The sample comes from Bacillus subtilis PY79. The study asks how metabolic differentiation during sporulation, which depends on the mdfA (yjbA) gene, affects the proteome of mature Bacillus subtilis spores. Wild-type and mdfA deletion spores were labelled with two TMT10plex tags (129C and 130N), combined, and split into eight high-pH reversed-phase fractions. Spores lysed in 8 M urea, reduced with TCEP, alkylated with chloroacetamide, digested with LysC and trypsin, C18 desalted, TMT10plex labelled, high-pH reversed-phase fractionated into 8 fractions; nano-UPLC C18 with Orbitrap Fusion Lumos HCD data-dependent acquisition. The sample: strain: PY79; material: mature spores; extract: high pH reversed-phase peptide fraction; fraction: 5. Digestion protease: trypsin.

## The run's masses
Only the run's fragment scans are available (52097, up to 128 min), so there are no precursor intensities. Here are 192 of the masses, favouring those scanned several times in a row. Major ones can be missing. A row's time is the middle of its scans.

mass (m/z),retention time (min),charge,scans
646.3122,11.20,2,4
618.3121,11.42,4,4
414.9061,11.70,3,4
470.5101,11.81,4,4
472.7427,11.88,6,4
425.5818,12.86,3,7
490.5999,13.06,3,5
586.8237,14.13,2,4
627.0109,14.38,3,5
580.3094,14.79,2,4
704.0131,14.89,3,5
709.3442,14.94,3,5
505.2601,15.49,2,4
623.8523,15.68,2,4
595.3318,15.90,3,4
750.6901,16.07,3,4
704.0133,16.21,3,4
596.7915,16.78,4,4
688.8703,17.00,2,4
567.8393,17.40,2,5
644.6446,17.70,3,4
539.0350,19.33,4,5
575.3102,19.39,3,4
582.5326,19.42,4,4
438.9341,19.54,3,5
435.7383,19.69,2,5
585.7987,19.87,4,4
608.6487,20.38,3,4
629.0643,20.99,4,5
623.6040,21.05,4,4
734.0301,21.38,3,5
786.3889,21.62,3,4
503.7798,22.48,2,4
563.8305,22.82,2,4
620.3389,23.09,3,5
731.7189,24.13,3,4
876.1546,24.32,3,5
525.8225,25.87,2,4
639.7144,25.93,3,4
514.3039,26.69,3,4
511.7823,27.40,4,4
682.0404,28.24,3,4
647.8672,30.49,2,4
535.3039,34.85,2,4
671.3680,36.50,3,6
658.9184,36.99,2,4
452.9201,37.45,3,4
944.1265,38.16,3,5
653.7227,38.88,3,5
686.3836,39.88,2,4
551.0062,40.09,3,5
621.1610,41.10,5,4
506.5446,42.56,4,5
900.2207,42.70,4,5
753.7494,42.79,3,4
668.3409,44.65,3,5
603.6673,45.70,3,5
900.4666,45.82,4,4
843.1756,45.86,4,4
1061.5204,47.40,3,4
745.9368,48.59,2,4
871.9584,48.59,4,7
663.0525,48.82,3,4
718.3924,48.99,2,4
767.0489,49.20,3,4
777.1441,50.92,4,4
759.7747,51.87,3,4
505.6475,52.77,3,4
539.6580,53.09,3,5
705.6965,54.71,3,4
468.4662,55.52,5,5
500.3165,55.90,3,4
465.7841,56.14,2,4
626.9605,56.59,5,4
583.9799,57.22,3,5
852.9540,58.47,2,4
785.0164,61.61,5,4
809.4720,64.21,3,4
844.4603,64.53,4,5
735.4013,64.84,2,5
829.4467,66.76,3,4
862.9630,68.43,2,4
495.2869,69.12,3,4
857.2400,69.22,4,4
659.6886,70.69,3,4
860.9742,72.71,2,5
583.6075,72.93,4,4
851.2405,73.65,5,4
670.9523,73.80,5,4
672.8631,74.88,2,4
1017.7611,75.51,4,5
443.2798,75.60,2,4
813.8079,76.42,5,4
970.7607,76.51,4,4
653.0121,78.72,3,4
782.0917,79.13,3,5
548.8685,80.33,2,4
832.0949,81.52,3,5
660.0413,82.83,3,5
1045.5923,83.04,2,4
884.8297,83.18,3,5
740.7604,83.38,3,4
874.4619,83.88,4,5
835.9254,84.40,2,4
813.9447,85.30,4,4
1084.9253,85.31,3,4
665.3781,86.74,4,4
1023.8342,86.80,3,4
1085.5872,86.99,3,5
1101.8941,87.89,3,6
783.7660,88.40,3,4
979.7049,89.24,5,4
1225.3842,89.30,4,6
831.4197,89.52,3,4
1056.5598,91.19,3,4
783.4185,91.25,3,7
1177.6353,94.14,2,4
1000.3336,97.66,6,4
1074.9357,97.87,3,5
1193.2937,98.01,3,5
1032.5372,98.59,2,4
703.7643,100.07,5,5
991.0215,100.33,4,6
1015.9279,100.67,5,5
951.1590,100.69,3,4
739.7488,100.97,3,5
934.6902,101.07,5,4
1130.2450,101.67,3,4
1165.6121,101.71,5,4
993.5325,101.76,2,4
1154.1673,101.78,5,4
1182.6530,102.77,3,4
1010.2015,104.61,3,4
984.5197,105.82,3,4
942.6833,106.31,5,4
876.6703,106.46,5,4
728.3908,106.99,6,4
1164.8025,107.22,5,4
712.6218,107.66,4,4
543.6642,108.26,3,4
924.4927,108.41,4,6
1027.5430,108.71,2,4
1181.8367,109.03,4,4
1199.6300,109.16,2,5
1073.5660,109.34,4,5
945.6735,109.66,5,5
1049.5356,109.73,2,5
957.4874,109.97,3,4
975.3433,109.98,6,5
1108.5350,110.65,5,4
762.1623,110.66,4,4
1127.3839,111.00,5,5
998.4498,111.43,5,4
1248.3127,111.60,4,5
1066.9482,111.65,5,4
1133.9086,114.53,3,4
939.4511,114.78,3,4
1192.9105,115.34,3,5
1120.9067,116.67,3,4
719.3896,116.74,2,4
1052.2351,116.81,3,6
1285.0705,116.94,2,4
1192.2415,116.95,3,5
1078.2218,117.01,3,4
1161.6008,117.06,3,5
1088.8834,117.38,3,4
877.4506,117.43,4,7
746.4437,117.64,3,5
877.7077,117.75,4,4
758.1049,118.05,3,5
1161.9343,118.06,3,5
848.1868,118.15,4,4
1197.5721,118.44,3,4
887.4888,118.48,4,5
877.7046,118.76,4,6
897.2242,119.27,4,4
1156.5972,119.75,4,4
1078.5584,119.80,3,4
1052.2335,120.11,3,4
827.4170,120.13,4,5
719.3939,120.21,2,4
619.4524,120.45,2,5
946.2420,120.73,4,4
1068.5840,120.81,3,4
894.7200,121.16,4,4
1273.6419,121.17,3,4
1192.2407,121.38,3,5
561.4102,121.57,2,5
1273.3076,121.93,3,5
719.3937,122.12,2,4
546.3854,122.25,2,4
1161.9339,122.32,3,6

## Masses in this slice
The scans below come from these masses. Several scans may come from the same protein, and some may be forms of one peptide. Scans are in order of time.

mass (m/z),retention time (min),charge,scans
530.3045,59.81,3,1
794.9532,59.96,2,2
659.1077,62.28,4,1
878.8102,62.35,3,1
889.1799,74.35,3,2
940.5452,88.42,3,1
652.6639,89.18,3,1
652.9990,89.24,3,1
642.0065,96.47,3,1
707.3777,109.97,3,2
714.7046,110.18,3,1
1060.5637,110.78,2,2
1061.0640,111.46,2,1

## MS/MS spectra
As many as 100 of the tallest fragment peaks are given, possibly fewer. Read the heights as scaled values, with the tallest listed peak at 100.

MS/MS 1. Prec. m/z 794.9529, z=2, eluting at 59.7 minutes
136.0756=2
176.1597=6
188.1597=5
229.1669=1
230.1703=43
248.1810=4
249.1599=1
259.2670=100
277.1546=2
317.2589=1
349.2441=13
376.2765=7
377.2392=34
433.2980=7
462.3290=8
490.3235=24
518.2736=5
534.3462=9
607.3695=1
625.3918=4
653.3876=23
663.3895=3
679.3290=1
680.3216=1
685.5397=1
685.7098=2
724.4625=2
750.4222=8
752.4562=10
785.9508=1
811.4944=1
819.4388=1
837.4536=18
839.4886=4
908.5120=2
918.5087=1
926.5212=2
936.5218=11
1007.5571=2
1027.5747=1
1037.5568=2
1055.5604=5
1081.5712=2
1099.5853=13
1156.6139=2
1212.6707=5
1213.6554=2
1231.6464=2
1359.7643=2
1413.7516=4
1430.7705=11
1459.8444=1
Suggested sequence: (tmt)-FIYVSSETGK(tmt), 0.99
From: Putative NAD(P)H nitroreductase YfhC (yfhC, O31571)
Matched peaks: tag ion (230.1703); b1 (377.2392); b2 (490.3235); b3 (653.3876); y6 (837.4536); y8 (1099.5853); a1 (349.2441); y7 (936.5218); b4 (752.4562); y3 (534.3462); y5 (750.4222); a2 (462.3290); y2 (433.2980); y1 (376.2765); y9 (1212.6707); b7 (1055.5604); b5 (839.4886); a3 (625.3918); y4 (663.3895); a4 (724.4625); b8 (1156.6139); int(IY) (277.1546); b6-18 (908.5120); y8-18 (1081.5712); imm Y (136.0756); b6 (926.5212); b7-18 (1037.5568); y6-18 (819.4388); precursor-18^2 (785.9508); a5 (811.4944); y7-18 (918.5087); a7 (1027.5747); int(IY-28) (249.1599)

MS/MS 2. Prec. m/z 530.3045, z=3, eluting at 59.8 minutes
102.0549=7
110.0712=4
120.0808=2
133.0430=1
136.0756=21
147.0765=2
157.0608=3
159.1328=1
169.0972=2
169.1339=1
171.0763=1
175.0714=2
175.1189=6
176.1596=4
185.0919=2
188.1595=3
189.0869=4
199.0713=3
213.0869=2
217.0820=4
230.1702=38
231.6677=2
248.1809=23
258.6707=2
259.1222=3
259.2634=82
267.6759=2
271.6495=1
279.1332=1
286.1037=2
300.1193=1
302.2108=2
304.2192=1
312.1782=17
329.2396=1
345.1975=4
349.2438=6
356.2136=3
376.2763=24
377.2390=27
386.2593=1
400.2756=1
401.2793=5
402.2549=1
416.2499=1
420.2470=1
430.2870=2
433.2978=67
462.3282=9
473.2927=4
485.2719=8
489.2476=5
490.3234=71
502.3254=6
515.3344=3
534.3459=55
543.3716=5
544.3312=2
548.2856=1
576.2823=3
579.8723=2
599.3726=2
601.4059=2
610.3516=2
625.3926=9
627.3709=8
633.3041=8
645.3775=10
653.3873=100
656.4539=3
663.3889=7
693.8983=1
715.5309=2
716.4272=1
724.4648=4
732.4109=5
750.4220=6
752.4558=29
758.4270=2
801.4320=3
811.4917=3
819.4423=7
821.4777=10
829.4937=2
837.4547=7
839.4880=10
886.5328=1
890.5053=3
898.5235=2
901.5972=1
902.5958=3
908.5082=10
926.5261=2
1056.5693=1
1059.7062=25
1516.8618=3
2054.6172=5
The same neutral mass as scan 1, at another charge and at about the same time. Recurring here: scan 1's b5, b6, y1, y2, y3, y4, y5 and y6.
Suggested sequence: (tmt)-FIYVSSETGK(tmt), 0.99
From: Putative NAD(P)H nitroreductase YfhC (yfhC, O31571)
Matched peaks: b3 (653.3873); b2 (490.3234); y2 (433.2978); y3 (534.3459); tag ion (230.1702); b4 (752.4558); b1 (377.2390); y1 (376.2763); imm Y (136.0756); b5-18 (821.4777); b5 (839.4880); y4-18 (645.3775); b6-18 (908.5082); a3 (625.3926); a2 (462.3282); y4 (663.3889); imm E (102.0549); y6 (837.4547); y6-18 (819.4423); a1 (349.2438); y5 (750.4220); y5-18 (732.4109); int(SE-28) (189.0869); int(SE) (217.0820); a4 (724.4648); int(SS-18) (157.0608); a5 (811.4917); int(SE-18) (199.0713); imm F (120.0808); int(SS) (175.0714); b6 (926.5261); y3^2 (267.6759); int(SS-28) (147.0765); a6 (898.5235); y3-18^2 (258.6707)

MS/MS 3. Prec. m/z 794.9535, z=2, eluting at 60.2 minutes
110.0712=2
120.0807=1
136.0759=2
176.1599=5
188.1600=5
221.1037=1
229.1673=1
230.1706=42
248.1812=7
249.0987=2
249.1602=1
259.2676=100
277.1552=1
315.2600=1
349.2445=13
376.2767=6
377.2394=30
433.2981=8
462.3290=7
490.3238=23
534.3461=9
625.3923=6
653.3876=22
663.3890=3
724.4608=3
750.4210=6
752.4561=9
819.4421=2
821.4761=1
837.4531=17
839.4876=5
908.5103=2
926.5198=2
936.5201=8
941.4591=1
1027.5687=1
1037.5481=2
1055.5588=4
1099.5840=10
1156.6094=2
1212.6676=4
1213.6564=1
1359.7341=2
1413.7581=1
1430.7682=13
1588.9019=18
Same neutral mass as scan 2, at another charge and at about the same time. Recurring here: scan 2's b5, b6, y1, y2, y3, y4, y5 and y6.
Suggested sequence: (tmt)-FIYVSSETGK(tmt), 0.99
From: Putative NAD(P)H nitroreductase YfhC (yfhC, O31571)
Matched peaks: tag ion (230.1706); b1 (377.2394); b2 (490.3238); b3 (653.3876); precursor (1588.9019); y6 (837.4531); a1 (349.2445); y8 (1099.5840); b4 (752.4561); y3 (534.3461); y7 (936.5201); y2 (433.2981); a2 (462.3290); y5 (750.4210); a3 (625.3923); y1 (376.2767); b5 (839.4876); y9 (1212.6676); b7 (1055.5588); y4 (663.3890); a4 (724.4608); b6 (926.5198); imm Y (136.0759); b8 (1156.6094); b6-18 (908.5103); y6-18 (819.4421); b7-18 (1037.5481); a7 (1027.5687); imm F (120.0807); b5-18 (821.4761); int(IY) (277.1552); int(IY-28) (249.1602)

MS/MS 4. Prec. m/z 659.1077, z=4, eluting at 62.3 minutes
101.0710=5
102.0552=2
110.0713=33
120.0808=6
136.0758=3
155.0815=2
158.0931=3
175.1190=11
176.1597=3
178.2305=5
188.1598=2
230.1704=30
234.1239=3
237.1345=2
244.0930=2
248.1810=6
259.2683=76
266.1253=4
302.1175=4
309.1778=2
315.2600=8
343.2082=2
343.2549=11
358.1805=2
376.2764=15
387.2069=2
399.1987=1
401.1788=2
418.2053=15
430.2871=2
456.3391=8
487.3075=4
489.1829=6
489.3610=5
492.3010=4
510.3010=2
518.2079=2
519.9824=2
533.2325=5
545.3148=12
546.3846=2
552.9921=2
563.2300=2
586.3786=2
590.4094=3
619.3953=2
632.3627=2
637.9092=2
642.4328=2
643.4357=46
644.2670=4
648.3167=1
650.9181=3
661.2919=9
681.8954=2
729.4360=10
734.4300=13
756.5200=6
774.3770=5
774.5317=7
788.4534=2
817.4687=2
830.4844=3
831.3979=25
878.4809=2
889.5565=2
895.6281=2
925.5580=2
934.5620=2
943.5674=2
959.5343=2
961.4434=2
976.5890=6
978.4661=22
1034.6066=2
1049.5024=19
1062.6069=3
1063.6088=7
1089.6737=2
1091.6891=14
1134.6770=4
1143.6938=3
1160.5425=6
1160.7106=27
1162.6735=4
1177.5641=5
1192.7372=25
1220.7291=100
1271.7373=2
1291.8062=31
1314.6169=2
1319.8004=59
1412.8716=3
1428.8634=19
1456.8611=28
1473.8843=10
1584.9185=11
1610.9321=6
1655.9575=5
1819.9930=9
Suggested sequence: (tmt)-ILYDK(tmt)EVHQAFGLQDNER, 0.99
From: Putative NAD(P)H nitroreductase YfhC (yfhC, O31571)
Matched peaks: b6 (1220.7291); b7 (1319.8004); imm H (110.0713); a7 (1291.8062); tag ion (230.1704); b8 (1456.8611); a6 (1192.7372); y7 (831.3979); y8 (978.4661); y9 (1049.5024); a8 (1428.8634); y3 (418.2053); b5 (1091.6891); b4 (734.4300); y1 (175.1190); b1 (343.2549); b9 (1584.9185); y5 (661.2919); a1 (315.2600); b2 (456.3391); y10-17 (1160.5425); imm F (120.0808); y6 (774.3770); y10 (1177.5641); y4 (533.2325); imm Q (101.0710); b10 (1655.9575); y5-17 (644.2670); int(K(tmt)E) (487.3075); int(HQ) (266.1253); imm Y (136.0758); y1-17 (158.0931); y3-17 (401.1788); precursor^3 (878.4809); imm E (102.0552); int(VH) (237.1345); int(QD) (244.0930); y11 (1314.6169); y8-17 (961.4434); int(K(tmt)EV) (586.3786)
Likely also present: (tmt)-LSDIATIK(tmt), 2+, precursor 659.92. Ions: y1 (376.2764); b2 (430.2871); y2 (489.3610); b3 (545.3148); y3 (590.4094); b5 (729.4360); y5 (774.5317); b6 (830.4844); y6 (889.5565); b7 (943.5674); y7 (976.5890)

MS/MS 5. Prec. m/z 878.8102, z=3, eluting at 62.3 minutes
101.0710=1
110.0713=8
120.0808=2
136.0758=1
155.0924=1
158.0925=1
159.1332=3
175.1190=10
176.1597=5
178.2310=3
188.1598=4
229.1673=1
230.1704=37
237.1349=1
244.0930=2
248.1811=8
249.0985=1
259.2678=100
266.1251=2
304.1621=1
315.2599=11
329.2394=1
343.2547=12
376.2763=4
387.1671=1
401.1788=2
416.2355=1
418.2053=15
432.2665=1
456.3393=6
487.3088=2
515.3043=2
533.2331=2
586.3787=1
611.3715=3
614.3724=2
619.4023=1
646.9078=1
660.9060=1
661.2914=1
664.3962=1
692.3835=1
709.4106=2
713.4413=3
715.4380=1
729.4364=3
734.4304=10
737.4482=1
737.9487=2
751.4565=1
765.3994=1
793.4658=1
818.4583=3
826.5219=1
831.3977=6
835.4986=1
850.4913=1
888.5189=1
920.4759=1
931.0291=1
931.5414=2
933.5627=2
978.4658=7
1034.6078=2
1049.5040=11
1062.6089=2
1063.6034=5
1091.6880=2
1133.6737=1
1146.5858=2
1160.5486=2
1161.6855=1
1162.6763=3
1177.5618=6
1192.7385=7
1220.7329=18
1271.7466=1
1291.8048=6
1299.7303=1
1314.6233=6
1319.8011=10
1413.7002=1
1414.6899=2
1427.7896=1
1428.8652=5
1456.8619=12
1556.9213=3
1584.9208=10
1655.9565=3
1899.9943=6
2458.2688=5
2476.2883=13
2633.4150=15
Suggested sequence: (tmt)-ILYDK(tmt)EVHQAFGLQDNER at M+1, 0.99
From: Putative NAD(P)H nitroreductase YfhC (yfhC, O31571)
Matched peaks: tag ion (230.1704); b6 (1220.7329); y3 (418.2053); precursor (2633.4150); b1 (343.2547); b8 (1456.8619); a1 (315.2599); y9 (1049.5040); b9 (1584.9208); b4 (734.4304); y1 (175.1190); b7 (1319.8011); imm H (110.0713); a6 (1192.7385); y8 (978.4658); y10 (1177.5618); y11 (1314.6233); y14 (1899.9943); b2 (456.3393); y7 (831.3977); a7 (1291.8048); a8 (1428.8652); b10 (1655.9565); a9 (1556.9213); b5 (1091.6880); imm F (120.0808); y3-17 (401.1788); y4 (533.2331); y1-17 (158.0925); b3 (619.4023); int(K(tmt)EV) (586.3787); imm Y (136.0758); y5 (661.2914); y2 (304.1621); y12 (1413.7002); imm Q (101.0710); int(YDK(tmt)E) (765.3994)

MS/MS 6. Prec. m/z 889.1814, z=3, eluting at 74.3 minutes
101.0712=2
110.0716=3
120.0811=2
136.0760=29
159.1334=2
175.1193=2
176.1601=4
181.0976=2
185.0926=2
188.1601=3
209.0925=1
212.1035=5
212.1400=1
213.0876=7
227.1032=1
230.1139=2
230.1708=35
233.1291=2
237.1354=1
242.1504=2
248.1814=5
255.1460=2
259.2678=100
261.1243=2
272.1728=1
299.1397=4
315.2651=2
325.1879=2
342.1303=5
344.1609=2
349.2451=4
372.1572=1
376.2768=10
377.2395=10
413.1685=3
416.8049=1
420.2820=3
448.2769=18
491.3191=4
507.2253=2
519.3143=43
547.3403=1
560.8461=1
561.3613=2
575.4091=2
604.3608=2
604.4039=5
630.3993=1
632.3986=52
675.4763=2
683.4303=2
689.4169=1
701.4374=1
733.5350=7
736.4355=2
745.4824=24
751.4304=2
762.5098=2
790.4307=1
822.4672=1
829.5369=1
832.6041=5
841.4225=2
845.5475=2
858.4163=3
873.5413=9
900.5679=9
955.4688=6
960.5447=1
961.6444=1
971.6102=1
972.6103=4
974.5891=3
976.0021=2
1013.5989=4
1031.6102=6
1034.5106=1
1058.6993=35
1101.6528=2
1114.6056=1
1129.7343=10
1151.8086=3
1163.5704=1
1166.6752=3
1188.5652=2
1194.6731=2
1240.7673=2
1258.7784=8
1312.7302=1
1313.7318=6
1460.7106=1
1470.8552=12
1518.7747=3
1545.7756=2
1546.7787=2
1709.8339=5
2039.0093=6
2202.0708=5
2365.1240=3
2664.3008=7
Suggested sequence: (tmt)-FAAIIQTGYPDEAPEVK(tmt)K(tmt) at M+1, 0.99
From: Putative NAD(P)H nitroreductase YfhC (yfhC, O31571)
Matched peaks: b4 (632.3986); b3 (519.3143); tag ion (230.1708); y5 (1058.6993); imm Y (136.0760); b5 (745.4824); b2 (448.2769); y9 (1470.8552); y6 (1129.7343); b1 (377.2395); y1 (376.2768); b6 (873.5413); y7 (1258.7784); y2 (733.5350); int(PD) (213.0876); b8 (1031.6102); y3 (832.6041); a4 (604.4039); int(QT-18) (212.1035); int(PDE) (342.1303); a1 (349.2451); a3 (491.3191); b8-18 (1013.5989); b7 (974.5891); a9 (1166.6752); int(PDEA) (413.1685); a2 (420.2820); b12-17 (1518.7747); int(PD-28) (185.0926); b9 (1194.6731); int(PEVK(tmt)) (683.4303); a6 (845.5475); int(QT) (230.1139); imm F (120.0811); int(IQ) (242.1504); y7-18 (1240.7673); imm Q (101.0712); int(YP) (261.1243); int(YP-28) (233.1291); y3^2 (416.8049); int(PE) (227.1032); int(PE-18) (209.0925); y4 (961.6444)

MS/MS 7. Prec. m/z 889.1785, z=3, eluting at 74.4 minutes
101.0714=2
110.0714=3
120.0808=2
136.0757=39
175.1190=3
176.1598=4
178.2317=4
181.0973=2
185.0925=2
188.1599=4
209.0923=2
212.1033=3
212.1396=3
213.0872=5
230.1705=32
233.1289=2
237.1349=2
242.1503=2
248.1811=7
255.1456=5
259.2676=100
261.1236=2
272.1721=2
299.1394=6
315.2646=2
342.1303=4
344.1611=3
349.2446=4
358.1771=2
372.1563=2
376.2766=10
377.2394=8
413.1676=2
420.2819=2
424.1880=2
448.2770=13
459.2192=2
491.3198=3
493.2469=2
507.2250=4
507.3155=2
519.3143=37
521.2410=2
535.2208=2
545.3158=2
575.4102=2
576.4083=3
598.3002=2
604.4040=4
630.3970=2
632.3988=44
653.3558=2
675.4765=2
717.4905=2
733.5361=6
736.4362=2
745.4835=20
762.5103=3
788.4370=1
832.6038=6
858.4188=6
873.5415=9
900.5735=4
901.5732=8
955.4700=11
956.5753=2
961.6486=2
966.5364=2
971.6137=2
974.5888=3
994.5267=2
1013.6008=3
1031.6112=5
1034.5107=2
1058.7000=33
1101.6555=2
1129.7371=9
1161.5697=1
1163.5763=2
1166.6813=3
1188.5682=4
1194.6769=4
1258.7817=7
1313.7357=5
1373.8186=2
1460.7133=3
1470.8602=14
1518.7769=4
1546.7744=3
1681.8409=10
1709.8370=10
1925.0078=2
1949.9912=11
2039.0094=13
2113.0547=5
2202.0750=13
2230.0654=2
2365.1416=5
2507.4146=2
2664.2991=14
Suggested sequence: (tmt)-FAAIIQTGYPDEAPEVK(tmt)K(tmt) at M+1, 0.99
From: Putative NAD(P)H nitroreductase YfhC (yfhC, O31571)
Matched peaks: b4 (632.3988); imm Y (136.0757); b3 (519.3143); y5 (1058.7000); tag ion (230.1705); b5 (745.4835); y9 (1470.8602); b2 (448.2770); y1 (376.2766); y6 (1129.7371); b6 (873.5415); b1 (377.2394); y7 (1258.7817); y2 (733.5361); y3 (832.6038); int(PD) (213.0872); b8 (1031.6112); int(PDE) (342.1303); a4 (604.4040); b12-17 (1518.7769); a1 (349.2446); b9 (1194.6769); b7 (974.5888); a9 (1166.6813); a3 (491.3198); b8-18 (1013.6008); int(YP-28) (233.1289); b7-18 (956.5753); int(YP) (261.1236); a5 (717.4905); a2 (420.2819); int(PDEA) (413.1676); imm Q (101.0714); int(PD-28) (185.0925); y4 (961.6486); int(IQ) (242.1503); imm F (120.0808); y8 (1373.8186)

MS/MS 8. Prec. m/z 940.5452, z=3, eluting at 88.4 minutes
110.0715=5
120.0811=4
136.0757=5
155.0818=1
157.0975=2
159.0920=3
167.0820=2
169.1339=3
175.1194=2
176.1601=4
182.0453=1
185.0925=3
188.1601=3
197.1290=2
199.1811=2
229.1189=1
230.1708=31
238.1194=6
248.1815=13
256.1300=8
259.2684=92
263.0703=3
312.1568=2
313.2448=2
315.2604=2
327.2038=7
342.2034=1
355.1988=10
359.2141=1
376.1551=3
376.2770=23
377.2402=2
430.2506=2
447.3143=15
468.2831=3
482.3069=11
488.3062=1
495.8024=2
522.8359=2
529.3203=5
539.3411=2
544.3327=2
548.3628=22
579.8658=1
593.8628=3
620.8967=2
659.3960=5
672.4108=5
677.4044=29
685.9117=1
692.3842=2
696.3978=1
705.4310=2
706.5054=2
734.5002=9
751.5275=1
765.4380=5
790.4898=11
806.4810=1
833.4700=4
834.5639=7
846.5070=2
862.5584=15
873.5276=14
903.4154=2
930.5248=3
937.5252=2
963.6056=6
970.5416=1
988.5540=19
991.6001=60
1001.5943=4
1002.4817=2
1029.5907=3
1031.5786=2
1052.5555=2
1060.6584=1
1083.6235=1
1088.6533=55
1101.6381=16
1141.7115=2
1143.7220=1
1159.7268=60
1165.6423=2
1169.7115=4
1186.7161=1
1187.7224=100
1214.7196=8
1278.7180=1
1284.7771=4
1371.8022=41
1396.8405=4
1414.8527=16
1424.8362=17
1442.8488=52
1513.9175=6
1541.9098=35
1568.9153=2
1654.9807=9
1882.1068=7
Suggested sequence: (tmt)-FK(tmt)QEPVPSAVILDM(ox)LETAK(tmt), 0.99
From: Putative NAD(P)H nitroreductase YfhC (yfhC, O31571)
Matched peaks: b6 (1187.7224); a6 (1159.7268); b4 (991.6001); b5 (1088.6533); b9 (1442.8488); b8 (1371.8022); b10 (1541.9098); tag ion (230.1708); y4 (677.4044); y1 (376.2770); y3 (548.3628); y7-64 (988.5540); b9-18 (1424.8362); a9 (1414.8527); y8-64 (1101.6381); y2 (447.3143); b3 (862.5584); y6-64 (873.5276); y5 (790.4898); int(VPSA) (355.1988); b2 (734.5002); int(PSA) (256.1300); y9-64 (1214.7196); a3 (834.5639); a4 (963.6056); int(PSA-18) (238.1194); a10 (1513.9175); y4-18 (659.3960); b7 (1284.7771); imm F (120.0811); b6-18 (1169.7115); int(LDM(ox)) (376.1551); int(PS) (185.0925); int(DM(ox)) (263.0703); int(PV-28) (169.1339); int(PSAVI) (468.2831); y7 (1052.5555); b1 (377.2402); y8 (1165.6423); int(PS-18) (167.0820); y6 (937.5252); y13-64 (1568.9153); a2 (706.5054); int(PS-28) (157.0975); int(PV) (197.1290); a5 (1060.6584); int(ILD) (342.2034); y9 (1278.7180); int(LD) (229.1189); y16-18^2 (970.5416)

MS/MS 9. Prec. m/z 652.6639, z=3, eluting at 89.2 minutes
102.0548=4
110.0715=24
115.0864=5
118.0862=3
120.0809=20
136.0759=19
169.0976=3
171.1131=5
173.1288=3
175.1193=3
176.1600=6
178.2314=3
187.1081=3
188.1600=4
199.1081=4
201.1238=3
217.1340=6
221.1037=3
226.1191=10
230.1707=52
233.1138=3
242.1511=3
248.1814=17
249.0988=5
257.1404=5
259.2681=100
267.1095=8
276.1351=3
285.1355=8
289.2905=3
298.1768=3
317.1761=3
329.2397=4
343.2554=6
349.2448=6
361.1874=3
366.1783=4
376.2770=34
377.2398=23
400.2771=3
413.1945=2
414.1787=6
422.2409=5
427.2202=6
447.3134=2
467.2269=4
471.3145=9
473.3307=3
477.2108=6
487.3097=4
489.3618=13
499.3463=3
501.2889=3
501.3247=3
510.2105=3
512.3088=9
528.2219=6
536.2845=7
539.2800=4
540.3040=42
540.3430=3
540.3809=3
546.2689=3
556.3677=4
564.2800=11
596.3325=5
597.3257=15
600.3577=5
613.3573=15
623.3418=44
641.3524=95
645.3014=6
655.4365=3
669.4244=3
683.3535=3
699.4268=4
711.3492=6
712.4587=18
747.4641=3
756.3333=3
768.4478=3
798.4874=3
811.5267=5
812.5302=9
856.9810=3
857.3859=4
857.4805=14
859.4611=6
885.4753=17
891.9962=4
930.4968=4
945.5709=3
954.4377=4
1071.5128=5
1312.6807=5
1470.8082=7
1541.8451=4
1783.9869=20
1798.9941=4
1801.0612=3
Suggested sequence: (tmt)-FYTPFPTVEHFQDV, 0.80
From: Uncharacterized protein YczJ (yczJ, O31484), if the peptide is right
Matched peaks: b3 (641.3524); tag ion (230.1707); b3-18 (623.3418); b2 (540.3040); imm H (110.0715); b1 (377.2398); imm F (120.0809); imm Y (136.0759); b5 (885.4753); a3 (613.3573); a5 (857.4805); int(PTVEH) (564.2800); a2 (512.3088); int(EHF) (414.1787); y5 (645.3014); int(PTVEHF) (711.3492); a1 (349.2448); int(HFQD) (528.2219); int(PTVE) (427.2202); y9 (1071.5128); int(VEH) (366.1783); imm E (102.0548); int(TVEH) (467.2269); y6-18 (756.3333); int(PTV) (298.1768); y1 (118.0862); y2 (233.1138); int(HFQ) (413.1945)

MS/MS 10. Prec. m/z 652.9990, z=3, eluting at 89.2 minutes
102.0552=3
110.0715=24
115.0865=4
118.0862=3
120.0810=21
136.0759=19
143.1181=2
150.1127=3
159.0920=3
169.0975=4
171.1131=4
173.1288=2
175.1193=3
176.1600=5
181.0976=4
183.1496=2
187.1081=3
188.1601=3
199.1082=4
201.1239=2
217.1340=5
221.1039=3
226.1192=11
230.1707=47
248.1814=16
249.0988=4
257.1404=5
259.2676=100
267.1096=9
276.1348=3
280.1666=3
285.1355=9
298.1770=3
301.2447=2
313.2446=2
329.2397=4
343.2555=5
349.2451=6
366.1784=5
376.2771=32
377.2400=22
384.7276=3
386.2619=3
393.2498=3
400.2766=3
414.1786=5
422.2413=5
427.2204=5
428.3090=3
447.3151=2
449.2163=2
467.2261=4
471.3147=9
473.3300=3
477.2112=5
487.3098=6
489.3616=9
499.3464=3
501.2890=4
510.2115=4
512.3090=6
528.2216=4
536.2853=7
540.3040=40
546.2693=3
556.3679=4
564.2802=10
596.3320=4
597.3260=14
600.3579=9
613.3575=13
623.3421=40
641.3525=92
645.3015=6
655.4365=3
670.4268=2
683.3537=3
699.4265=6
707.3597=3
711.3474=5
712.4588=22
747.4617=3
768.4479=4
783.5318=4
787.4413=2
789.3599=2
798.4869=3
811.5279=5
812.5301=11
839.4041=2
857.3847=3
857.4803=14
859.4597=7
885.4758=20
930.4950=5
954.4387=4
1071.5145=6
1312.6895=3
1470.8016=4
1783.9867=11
Suggested sequence: (tmt)-FYTPFPTVEHFQDV at M+1, 0.60
From: Uncharacterized protein YczJ (yczJ, O31484), if the peptide is right
Matched peaks: b3 (641.3525); tag ion (230.1707); b2 (540.3040); b3-18 (623.3421); imm H (110.0715); b1 (377.2400); imm F (120.0810); b5 (885.4758); imm Y (136.0759); a5 (857.4803); a3 (613.3575); int(PTVEH) (564.2802); y5 (645.3015); a1 (349.2451); a2 (512.3090); y9 (1071.5145); int(PTVEHF) (711.3474); int(EHF) (414.1786); int(PTVE) (427.2204); int(VEH) (366.1784); int(HFQD) (528.2216); int(TVEH) (467.2261); int(PTV-18) (280.1666); int(PTV) (298.1770); imm E (102.0552); y1 (118.0862)

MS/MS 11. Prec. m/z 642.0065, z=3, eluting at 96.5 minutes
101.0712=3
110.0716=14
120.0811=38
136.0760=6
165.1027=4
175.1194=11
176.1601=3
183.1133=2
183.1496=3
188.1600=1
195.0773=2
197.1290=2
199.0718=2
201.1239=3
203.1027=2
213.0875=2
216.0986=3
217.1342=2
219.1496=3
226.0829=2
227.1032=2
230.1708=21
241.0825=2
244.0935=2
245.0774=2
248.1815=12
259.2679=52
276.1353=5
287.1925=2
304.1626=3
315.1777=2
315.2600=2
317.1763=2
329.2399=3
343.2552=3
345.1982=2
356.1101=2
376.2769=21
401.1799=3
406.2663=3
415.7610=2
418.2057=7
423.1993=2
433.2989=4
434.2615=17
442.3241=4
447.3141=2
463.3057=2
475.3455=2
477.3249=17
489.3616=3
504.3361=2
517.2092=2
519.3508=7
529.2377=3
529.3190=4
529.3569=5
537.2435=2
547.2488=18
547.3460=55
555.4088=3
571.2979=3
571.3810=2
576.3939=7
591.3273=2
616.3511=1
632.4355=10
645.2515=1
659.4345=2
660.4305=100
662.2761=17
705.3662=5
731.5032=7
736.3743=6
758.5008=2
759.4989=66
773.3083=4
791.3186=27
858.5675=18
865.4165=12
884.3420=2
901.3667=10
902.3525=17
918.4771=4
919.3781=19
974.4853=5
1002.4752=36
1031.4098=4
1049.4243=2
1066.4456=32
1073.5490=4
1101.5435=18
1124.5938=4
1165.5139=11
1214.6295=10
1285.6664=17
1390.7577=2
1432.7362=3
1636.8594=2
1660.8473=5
Suggested sequence: (tmt)-GFLLVVFQEDENER, 0.99
From: Putative NAD(P)H nitroreductase YfhC (yfhC, O31571)
Matched peaks: b4 (660.4305); b5 (759.4989); b3 (547.3460); imm F (120.0811); y8 (1066.4456); y6 (791.3186); tag ion (230.1708); y7 (919.3781); y4 (547.2488); b6 (858.5675); y5 (662.2761); b2 (434.2615); y7-17 (902.3525); y9 (1165.5139); y1 (175.1194); y7-18 (901.3667); a4 (632.4355); a3 (519.3508); a5 (731.5032); y3 (418.2057); int(FQ) (276.1353); y6-18 (773.3083); int(EN-28) (216.0986); a2 (406.2663); imm Q (101.0712); y4-18 (529.2377); y3-17 (401.1799); y2 (304.1626); int(ED) (245.0774); b1 (287.1925); int(EN) (244.0935); y8-17 (1049.4243); int(EN-18) (226.0829); y5-17 (645.2515)

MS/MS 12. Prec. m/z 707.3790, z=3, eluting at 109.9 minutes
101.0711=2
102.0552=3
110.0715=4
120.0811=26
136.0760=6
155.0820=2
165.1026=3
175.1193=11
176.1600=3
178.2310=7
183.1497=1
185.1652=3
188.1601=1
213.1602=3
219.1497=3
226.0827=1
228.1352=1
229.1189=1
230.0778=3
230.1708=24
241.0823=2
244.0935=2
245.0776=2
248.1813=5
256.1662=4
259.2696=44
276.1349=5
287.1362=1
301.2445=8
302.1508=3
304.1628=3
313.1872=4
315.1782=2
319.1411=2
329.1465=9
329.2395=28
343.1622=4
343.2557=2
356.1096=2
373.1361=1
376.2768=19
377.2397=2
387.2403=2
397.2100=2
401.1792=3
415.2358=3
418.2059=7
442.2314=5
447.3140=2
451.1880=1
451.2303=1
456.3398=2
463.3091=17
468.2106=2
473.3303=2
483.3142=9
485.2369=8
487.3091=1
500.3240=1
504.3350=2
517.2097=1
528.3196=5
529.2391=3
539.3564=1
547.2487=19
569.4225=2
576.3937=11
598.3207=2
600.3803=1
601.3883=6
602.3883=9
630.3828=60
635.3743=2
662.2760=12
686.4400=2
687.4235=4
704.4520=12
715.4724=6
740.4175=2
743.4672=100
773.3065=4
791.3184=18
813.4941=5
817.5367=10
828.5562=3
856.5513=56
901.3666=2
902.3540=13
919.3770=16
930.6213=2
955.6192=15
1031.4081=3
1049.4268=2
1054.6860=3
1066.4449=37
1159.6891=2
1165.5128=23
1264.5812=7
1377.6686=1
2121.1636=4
Relative to scan 11, the neutral mass is about 196.12 Da heavier. The peaks in common include that scan's y2, y3, y4, y5, y6, y7, y8 and y9. Shifted by that mass: scan 11's b1 to 483.3142 (b3 here), b2 to 630.3828 (b4 here), b3 to 743.4672 (b5 here), b4 to 856.5513 (b6 here), b5 to 955.6192 (b7 here).
Suggested sequence: (tmt)-VPGFLLVVFQEDENER, 0.99
From: Putative NAD(P)H nitroreductase YfhC (yfhC, O31571)
Matched peaks: b5 (743.4672); b4 (630.3828); b6 (856.5513); y8 (1066.4449); b1 (329.2395); imm F (120.0811); tag ion (230.1708); y9 (1165.5128); y4 (547.2487); y6 (791.3184); y7 (919.3770); b7 (955.6192); y7-17 (902.3540); y5 (662.2760); y1 (175.1193); a4 (602.3883); b3 (483.3142); a1 (301.2445); y3 (418.2059); y10 (1264.5812); a5 (715.4724); int(FQ) (276.1349); int(PGFLL) (528.3196); y6-18 (773.3065); int(PGFL) (415.2358); int(LV) (213.1602); int(PGF) (302.1508); y3-17 (401.1792); b8 (1054.6860); y4-18 (529.2391); a6 (828.5562); imm E (102.0552); y2 (304.1628); int(LV-28) (185.1652); imm Q (101.0711); y7-18 (901.3666); int(EN) (244.0935); y8-17 (1049.4268); int(ED) (245.0776); int(PG) (155.0820); int(EN-18) (226.0827); y11 (1377.6686); int(QED) (373.1361); y2-17 (287.1362); y7-18^2 (451.1880)

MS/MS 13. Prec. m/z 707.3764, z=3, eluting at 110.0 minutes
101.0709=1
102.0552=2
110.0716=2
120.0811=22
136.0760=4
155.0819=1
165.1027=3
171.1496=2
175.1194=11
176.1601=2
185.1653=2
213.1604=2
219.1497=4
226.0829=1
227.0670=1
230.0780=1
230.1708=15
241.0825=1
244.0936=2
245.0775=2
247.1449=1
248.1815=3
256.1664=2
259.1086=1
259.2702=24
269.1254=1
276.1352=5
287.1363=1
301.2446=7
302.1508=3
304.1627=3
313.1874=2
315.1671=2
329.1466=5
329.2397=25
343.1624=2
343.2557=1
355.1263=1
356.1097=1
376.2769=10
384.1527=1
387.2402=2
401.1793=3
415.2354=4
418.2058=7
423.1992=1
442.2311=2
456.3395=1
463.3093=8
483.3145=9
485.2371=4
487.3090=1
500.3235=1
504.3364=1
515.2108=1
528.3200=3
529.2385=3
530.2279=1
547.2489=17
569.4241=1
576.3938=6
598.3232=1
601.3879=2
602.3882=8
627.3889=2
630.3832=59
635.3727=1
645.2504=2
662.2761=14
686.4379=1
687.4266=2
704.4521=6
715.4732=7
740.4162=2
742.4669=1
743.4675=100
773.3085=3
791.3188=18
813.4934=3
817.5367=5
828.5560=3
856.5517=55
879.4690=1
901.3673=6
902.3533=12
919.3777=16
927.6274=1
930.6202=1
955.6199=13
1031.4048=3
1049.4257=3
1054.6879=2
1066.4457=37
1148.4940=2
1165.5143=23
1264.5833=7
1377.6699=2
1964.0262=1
The same precursor as scan 12 and at about the same time. Recurring here: scan 12's y4, y5, y6, y7, y8, y9, y10 and y11.
Suggested sequence: (tmt)-VPGFLLVVFQEDENER, 0.99
From: Putative NAD(P)H nitroreductase YfhC (yfhC, O31571)
Matched peaks: b5 (743.4675); b4 (630.3832); b6 (856.5517); y8 (1066.4457); b1 (329.2397); y9 (1165.5143); imm F (120.0811); y6 (791.3188); y4 (547.2489); y7 (919.3777); tag ion (230.1708); y5 (662.2761); b7 (955.6199); y7-17 (902.3533); y1 (175.1194); b3 (483.3145); a4 (602.3882); y10 (1264.5833); a1 (301.2446); y3 (418.2058); a5 (715.4732); y7-18 (901.3673); int(FQ) (276.1352); int(VF-28) (219.1497); int(PGFL) (415.2354); int(PGF) (302.1508); a6 (828.5560); y6-18 (773.3085); int(PGFLL) (528.3200); y2 (304.1627); y3-17 (401.1793); y4-18 (529.2385); y8-17 (1049.4257); b8 (1054.6879); y9-17 (1148.4940); int(LV-28) (185.1653); int(LV) (213.1604); int(PGFLLV) (627.3889); int(ED) (245.0775); y11 (1377.6699); y5-17 (645.2504); imm E (102.0552); int(EN) (244.0936); imm Q (101.0709); int(PG) (155.0819); int(VF) (247.1449); int(EN-18) (226.0829); a7 (927.6274); y2-17 (287.1363); int(ED-18) (227.0670)

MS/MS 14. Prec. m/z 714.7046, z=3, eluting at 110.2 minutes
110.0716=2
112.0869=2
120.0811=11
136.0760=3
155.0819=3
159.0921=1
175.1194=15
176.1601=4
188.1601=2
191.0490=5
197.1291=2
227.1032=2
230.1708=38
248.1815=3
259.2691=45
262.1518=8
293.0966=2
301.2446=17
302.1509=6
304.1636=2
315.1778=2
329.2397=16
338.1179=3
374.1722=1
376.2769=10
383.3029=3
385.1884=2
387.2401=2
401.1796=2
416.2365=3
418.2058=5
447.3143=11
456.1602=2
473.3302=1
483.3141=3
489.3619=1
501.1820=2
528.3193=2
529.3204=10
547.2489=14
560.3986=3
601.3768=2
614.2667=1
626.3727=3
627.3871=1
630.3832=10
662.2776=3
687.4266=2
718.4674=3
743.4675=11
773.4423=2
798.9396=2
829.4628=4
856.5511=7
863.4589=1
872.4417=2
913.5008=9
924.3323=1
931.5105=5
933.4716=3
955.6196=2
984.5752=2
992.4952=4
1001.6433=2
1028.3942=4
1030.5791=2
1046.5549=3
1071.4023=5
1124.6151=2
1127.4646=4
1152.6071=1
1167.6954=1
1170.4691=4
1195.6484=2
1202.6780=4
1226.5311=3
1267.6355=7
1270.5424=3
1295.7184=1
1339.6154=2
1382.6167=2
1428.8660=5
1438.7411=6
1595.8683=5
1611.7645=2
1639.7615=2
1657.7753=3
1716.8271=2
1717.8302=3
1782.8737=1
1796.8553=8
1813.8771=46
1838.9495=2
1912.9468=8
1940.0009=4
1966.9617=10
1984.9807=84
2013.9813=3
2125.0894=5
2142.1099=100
Compared with scan 12, this peptide measures about 21.98 Da heavier. The peaks in common include scan 12's b5, b6, b7, y1, y2, y3, y4 and y5.
Suggested sequence: (tmt)-VPGFLLVVFQEDENER with a sodium ion in place of a proton (+21.982 Da); the site is not settled, 0.90
From: Putative NAD(P)H nitroreductase YfhC (yfhC, O31571)
Matched peaks: precursor (2142.1099); y15 (1813.8771); tag ion (230.1708); a1 (301.2446); b1 (329.2397); y1 (175.1194); y4 (547.2489); b5 (743.4675); imm F (120.0811); b4 (630.3832); y15-17 (1796.8553); b6 (856.5511); int(PGF) (302.1509); b12 (1595.8683); y8-17 (1071.4023); y3 (418.2058); y9-17 (1170.4691); b3 (483.3141); y14 M+1 (1717.8302); y5 (662.2776); b7 (955.6196); b14 (1838.9495); int(PGFLL) (528.3193); y11-17 (1382.6167); y14 (1716.8271); y2 (304.1636); imm R-17 (112.0869); y3-17 (401.1796); int(PGFLLV) (627.3871); y7-17 (924.3323)

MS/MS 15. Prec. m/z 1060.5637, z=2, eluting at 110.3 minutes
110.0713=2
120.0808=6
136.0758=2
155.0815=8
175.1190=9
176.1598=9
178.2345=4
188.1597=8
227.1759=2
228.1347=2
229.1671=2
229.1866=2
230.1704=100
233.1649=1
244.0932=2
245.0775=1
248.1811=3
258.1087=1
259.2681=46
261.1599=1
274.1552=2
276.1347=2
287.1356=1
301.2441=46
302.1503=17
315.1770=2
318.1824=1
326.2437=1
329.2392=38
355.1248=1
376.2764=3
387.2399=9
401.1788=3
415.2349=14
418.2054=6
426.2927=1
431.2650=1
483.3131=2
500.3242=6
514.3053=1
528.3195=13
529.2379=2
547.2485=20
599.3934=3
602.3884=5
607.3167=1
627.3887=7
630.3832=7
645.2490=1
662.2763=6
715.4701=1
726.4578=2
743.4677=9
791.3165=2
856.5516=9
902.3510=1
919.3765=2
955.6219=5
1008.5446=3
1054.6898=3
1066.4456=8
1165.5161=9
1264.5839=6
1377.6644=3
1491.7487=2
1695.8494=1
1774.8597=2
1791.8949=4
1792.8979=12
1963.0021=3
The same neutral mass as scan 12, at another charge and at about the same time. Shared peaks include scan 12's y4, y5, y6, y7, y8, y9, y10 and y11.
Suggested sequence: (tmt)-VPGFLLVVFQEDENER, 0.99
From: Putative NAD(P)H nitroreductase YfhC (yfhC, O31571)
Matched peaks: tag ion (230.1704); a1 (301.2441); b1 (329.2392); y4 (547.2485); int(PGF) (302.1503); int(PGFL) (415.2349); int(PGFLL) (528.3195); b6 (856.5516); y9 (1165.5161); y1 (175.1190); b5 (743.4677); int(PG) (155.0815); y8 (1066.4456); int(PGFLLV) (627.3887); b4 (630.3832); imm F (120.0808); y3 (418.2054); y10 (1264.5839); y5 (662.2763); b7 (955.6219); a4 (602.3884); y15 (1791.8949); y3-17 (401.1788); y11 (1377.6644); b8 (1054.6898); y7 (919.3765); b3 (483.3131); int(FQ) (276.1347); y6 (791.3165); y4-18 (529.2379); int(EN) (244.0932); int(LL) (227.1759); y15-17 (1774.8597); a5 (715.4701); int(LLV) (326.2437); int(GFL) (318.1824); int(QE) (258.1087); y2-17 (287.1356); y5-17 (645.2490); int(FL) (261.1599); int(ED) (245.0775); int(GFLL) (431.2650); y7-17 (902.3510); b2 (426.2927); int(FL-28) (233.1649)

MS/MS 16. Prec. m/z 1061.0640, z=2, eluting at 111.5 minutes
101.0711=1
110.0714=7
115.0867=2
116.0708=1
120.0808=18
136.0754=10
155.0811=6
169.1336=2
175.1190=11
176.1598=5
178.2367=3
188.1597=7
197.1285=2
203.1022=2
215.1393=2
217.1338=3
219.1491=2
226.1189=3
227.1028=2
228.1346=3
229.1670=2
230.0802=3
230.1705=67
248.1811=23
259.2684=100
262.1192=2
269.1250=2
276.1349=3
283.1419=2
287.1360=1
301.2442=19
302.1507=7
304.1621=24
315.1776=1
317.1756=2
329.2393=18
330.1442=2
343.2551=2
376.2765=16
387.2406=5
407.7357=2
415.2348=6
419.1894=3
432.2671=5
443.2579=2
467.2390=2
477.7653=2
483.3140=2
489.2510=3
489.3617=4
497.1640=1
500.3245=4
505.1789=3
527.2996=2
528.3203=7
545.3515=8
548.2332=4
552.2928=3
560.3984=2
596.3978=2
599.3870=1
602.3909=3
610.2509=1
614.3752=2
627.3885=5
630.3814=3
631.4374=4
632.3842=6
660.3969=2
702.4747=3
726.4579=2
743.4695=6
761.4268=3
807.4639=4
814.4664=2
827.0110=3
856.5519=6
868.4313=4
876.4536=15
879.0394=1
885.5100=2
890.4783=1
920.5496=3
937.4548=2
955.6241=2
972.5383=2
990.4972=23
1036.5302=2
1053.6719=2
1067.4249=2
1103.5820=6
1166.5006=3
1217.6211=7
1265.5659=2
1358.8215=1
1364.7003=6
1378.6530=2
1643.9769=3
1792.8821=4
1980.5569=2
Compared with scan 12, this peptide measures about 1.00 Da heavier. Shared peaks include that scan's b1, b3, b4, b5, b6, b7, y1 and y2. Moved by the same mass: that scan's y4 to 548.2332, y8 to 1067.4249, y9 to 1166.5006, y10 to 1265.5659, y11 to 1378.6530.
Suggested sequence: (tmt)-VPGFLLVVFQEDEN(deam)ER, 0.99
From: Putative NAD(P)H nitroreductase YfhC (yfhC, O31571)
Matched peaks: tag ion (230.1705); y2 (304.1621); a1 (301.2442); b1 (329.2393); imm F (120.0808); y1 (175.1190); int(PGFLL) (528.3203); int(PGF) (302.1507); int(PGFL) (415.2348); b6 (856.5519); b5 (743.4695); int(PGFLLV) (627.3885); y15 (1792.8821); y4 (548.2332); y9 (1166.5006); y3 (419.1894); b4 (630.3814); a4 (602.3909); y11 (1378.6530); y10 (1265.5659); b3 (483.3140); y8 (1067.4249); b7 (955.6241); imm Q (101.0711); y2-17 (287.1360)

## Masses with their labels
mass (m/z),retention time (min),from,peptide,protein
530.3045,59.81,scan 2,(tmt)-FIYVSSETGK(tmt),yfhC
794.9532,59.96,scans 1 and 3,(tmt)-FIYVSSETGK(tmt),yfhC
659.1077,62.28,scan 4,(tmt)-ILYDK(tmt)EVHQAFGLQDNER,yfhC
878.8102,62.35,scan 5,(tmt)-ILYDK(tmt)EVHQAFGLQDNER at M+1,yfhC
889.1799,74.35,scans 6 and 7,(tmt)-FAAIIQTGYPDEAPEVK(tmt)K(tmt) at M+1,yfhC
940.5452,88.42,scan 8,(tmt)-FK(tmt)QEPVPSAVILDM(ox)LETAK(tmt),yfhC
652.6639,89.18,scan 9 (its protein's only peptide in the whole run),(tmt)-FYTPFPTVEHFQDV (uncertain),"yczJ, if the peptide is right (rests on one peptide)"
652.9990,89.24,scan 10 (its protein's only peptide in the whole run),(tmt)-FYTPFPTVEHFQDV at M+1 (uncertain),"yczJ, if the peptide is right (rests on one peptide)"
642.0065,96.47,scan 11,(tmt)-GFLLVVFQEDENER,yfhC
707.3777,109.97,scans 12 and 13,(tmt)-VPGFLLVVFQEDENER,yfhC
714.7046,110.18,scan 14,(tmt)-VPGFLLVVFQEDENER with a sodium ion in place of a proton (+21.982 Da); the site is not settled,yfhC
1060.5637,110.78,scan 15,(tmt)-VPGFLLVVFQEDENER,yfhC
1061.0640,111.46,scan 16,(tmt)-VPGFLLVVFQEDEN(deam)ER,yfhC

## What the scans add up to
- Scans 1, 2, 3, 4, 5, 6, 7, 8, 11, 12, 13, 14, 15 and 16: 6 peptides of Putative NAD(P)H nitroreductase YfhC (yfhC, O31571). These scans cover residues 26-44, 57-66, 99-114 and 148-183 of its 194 residues.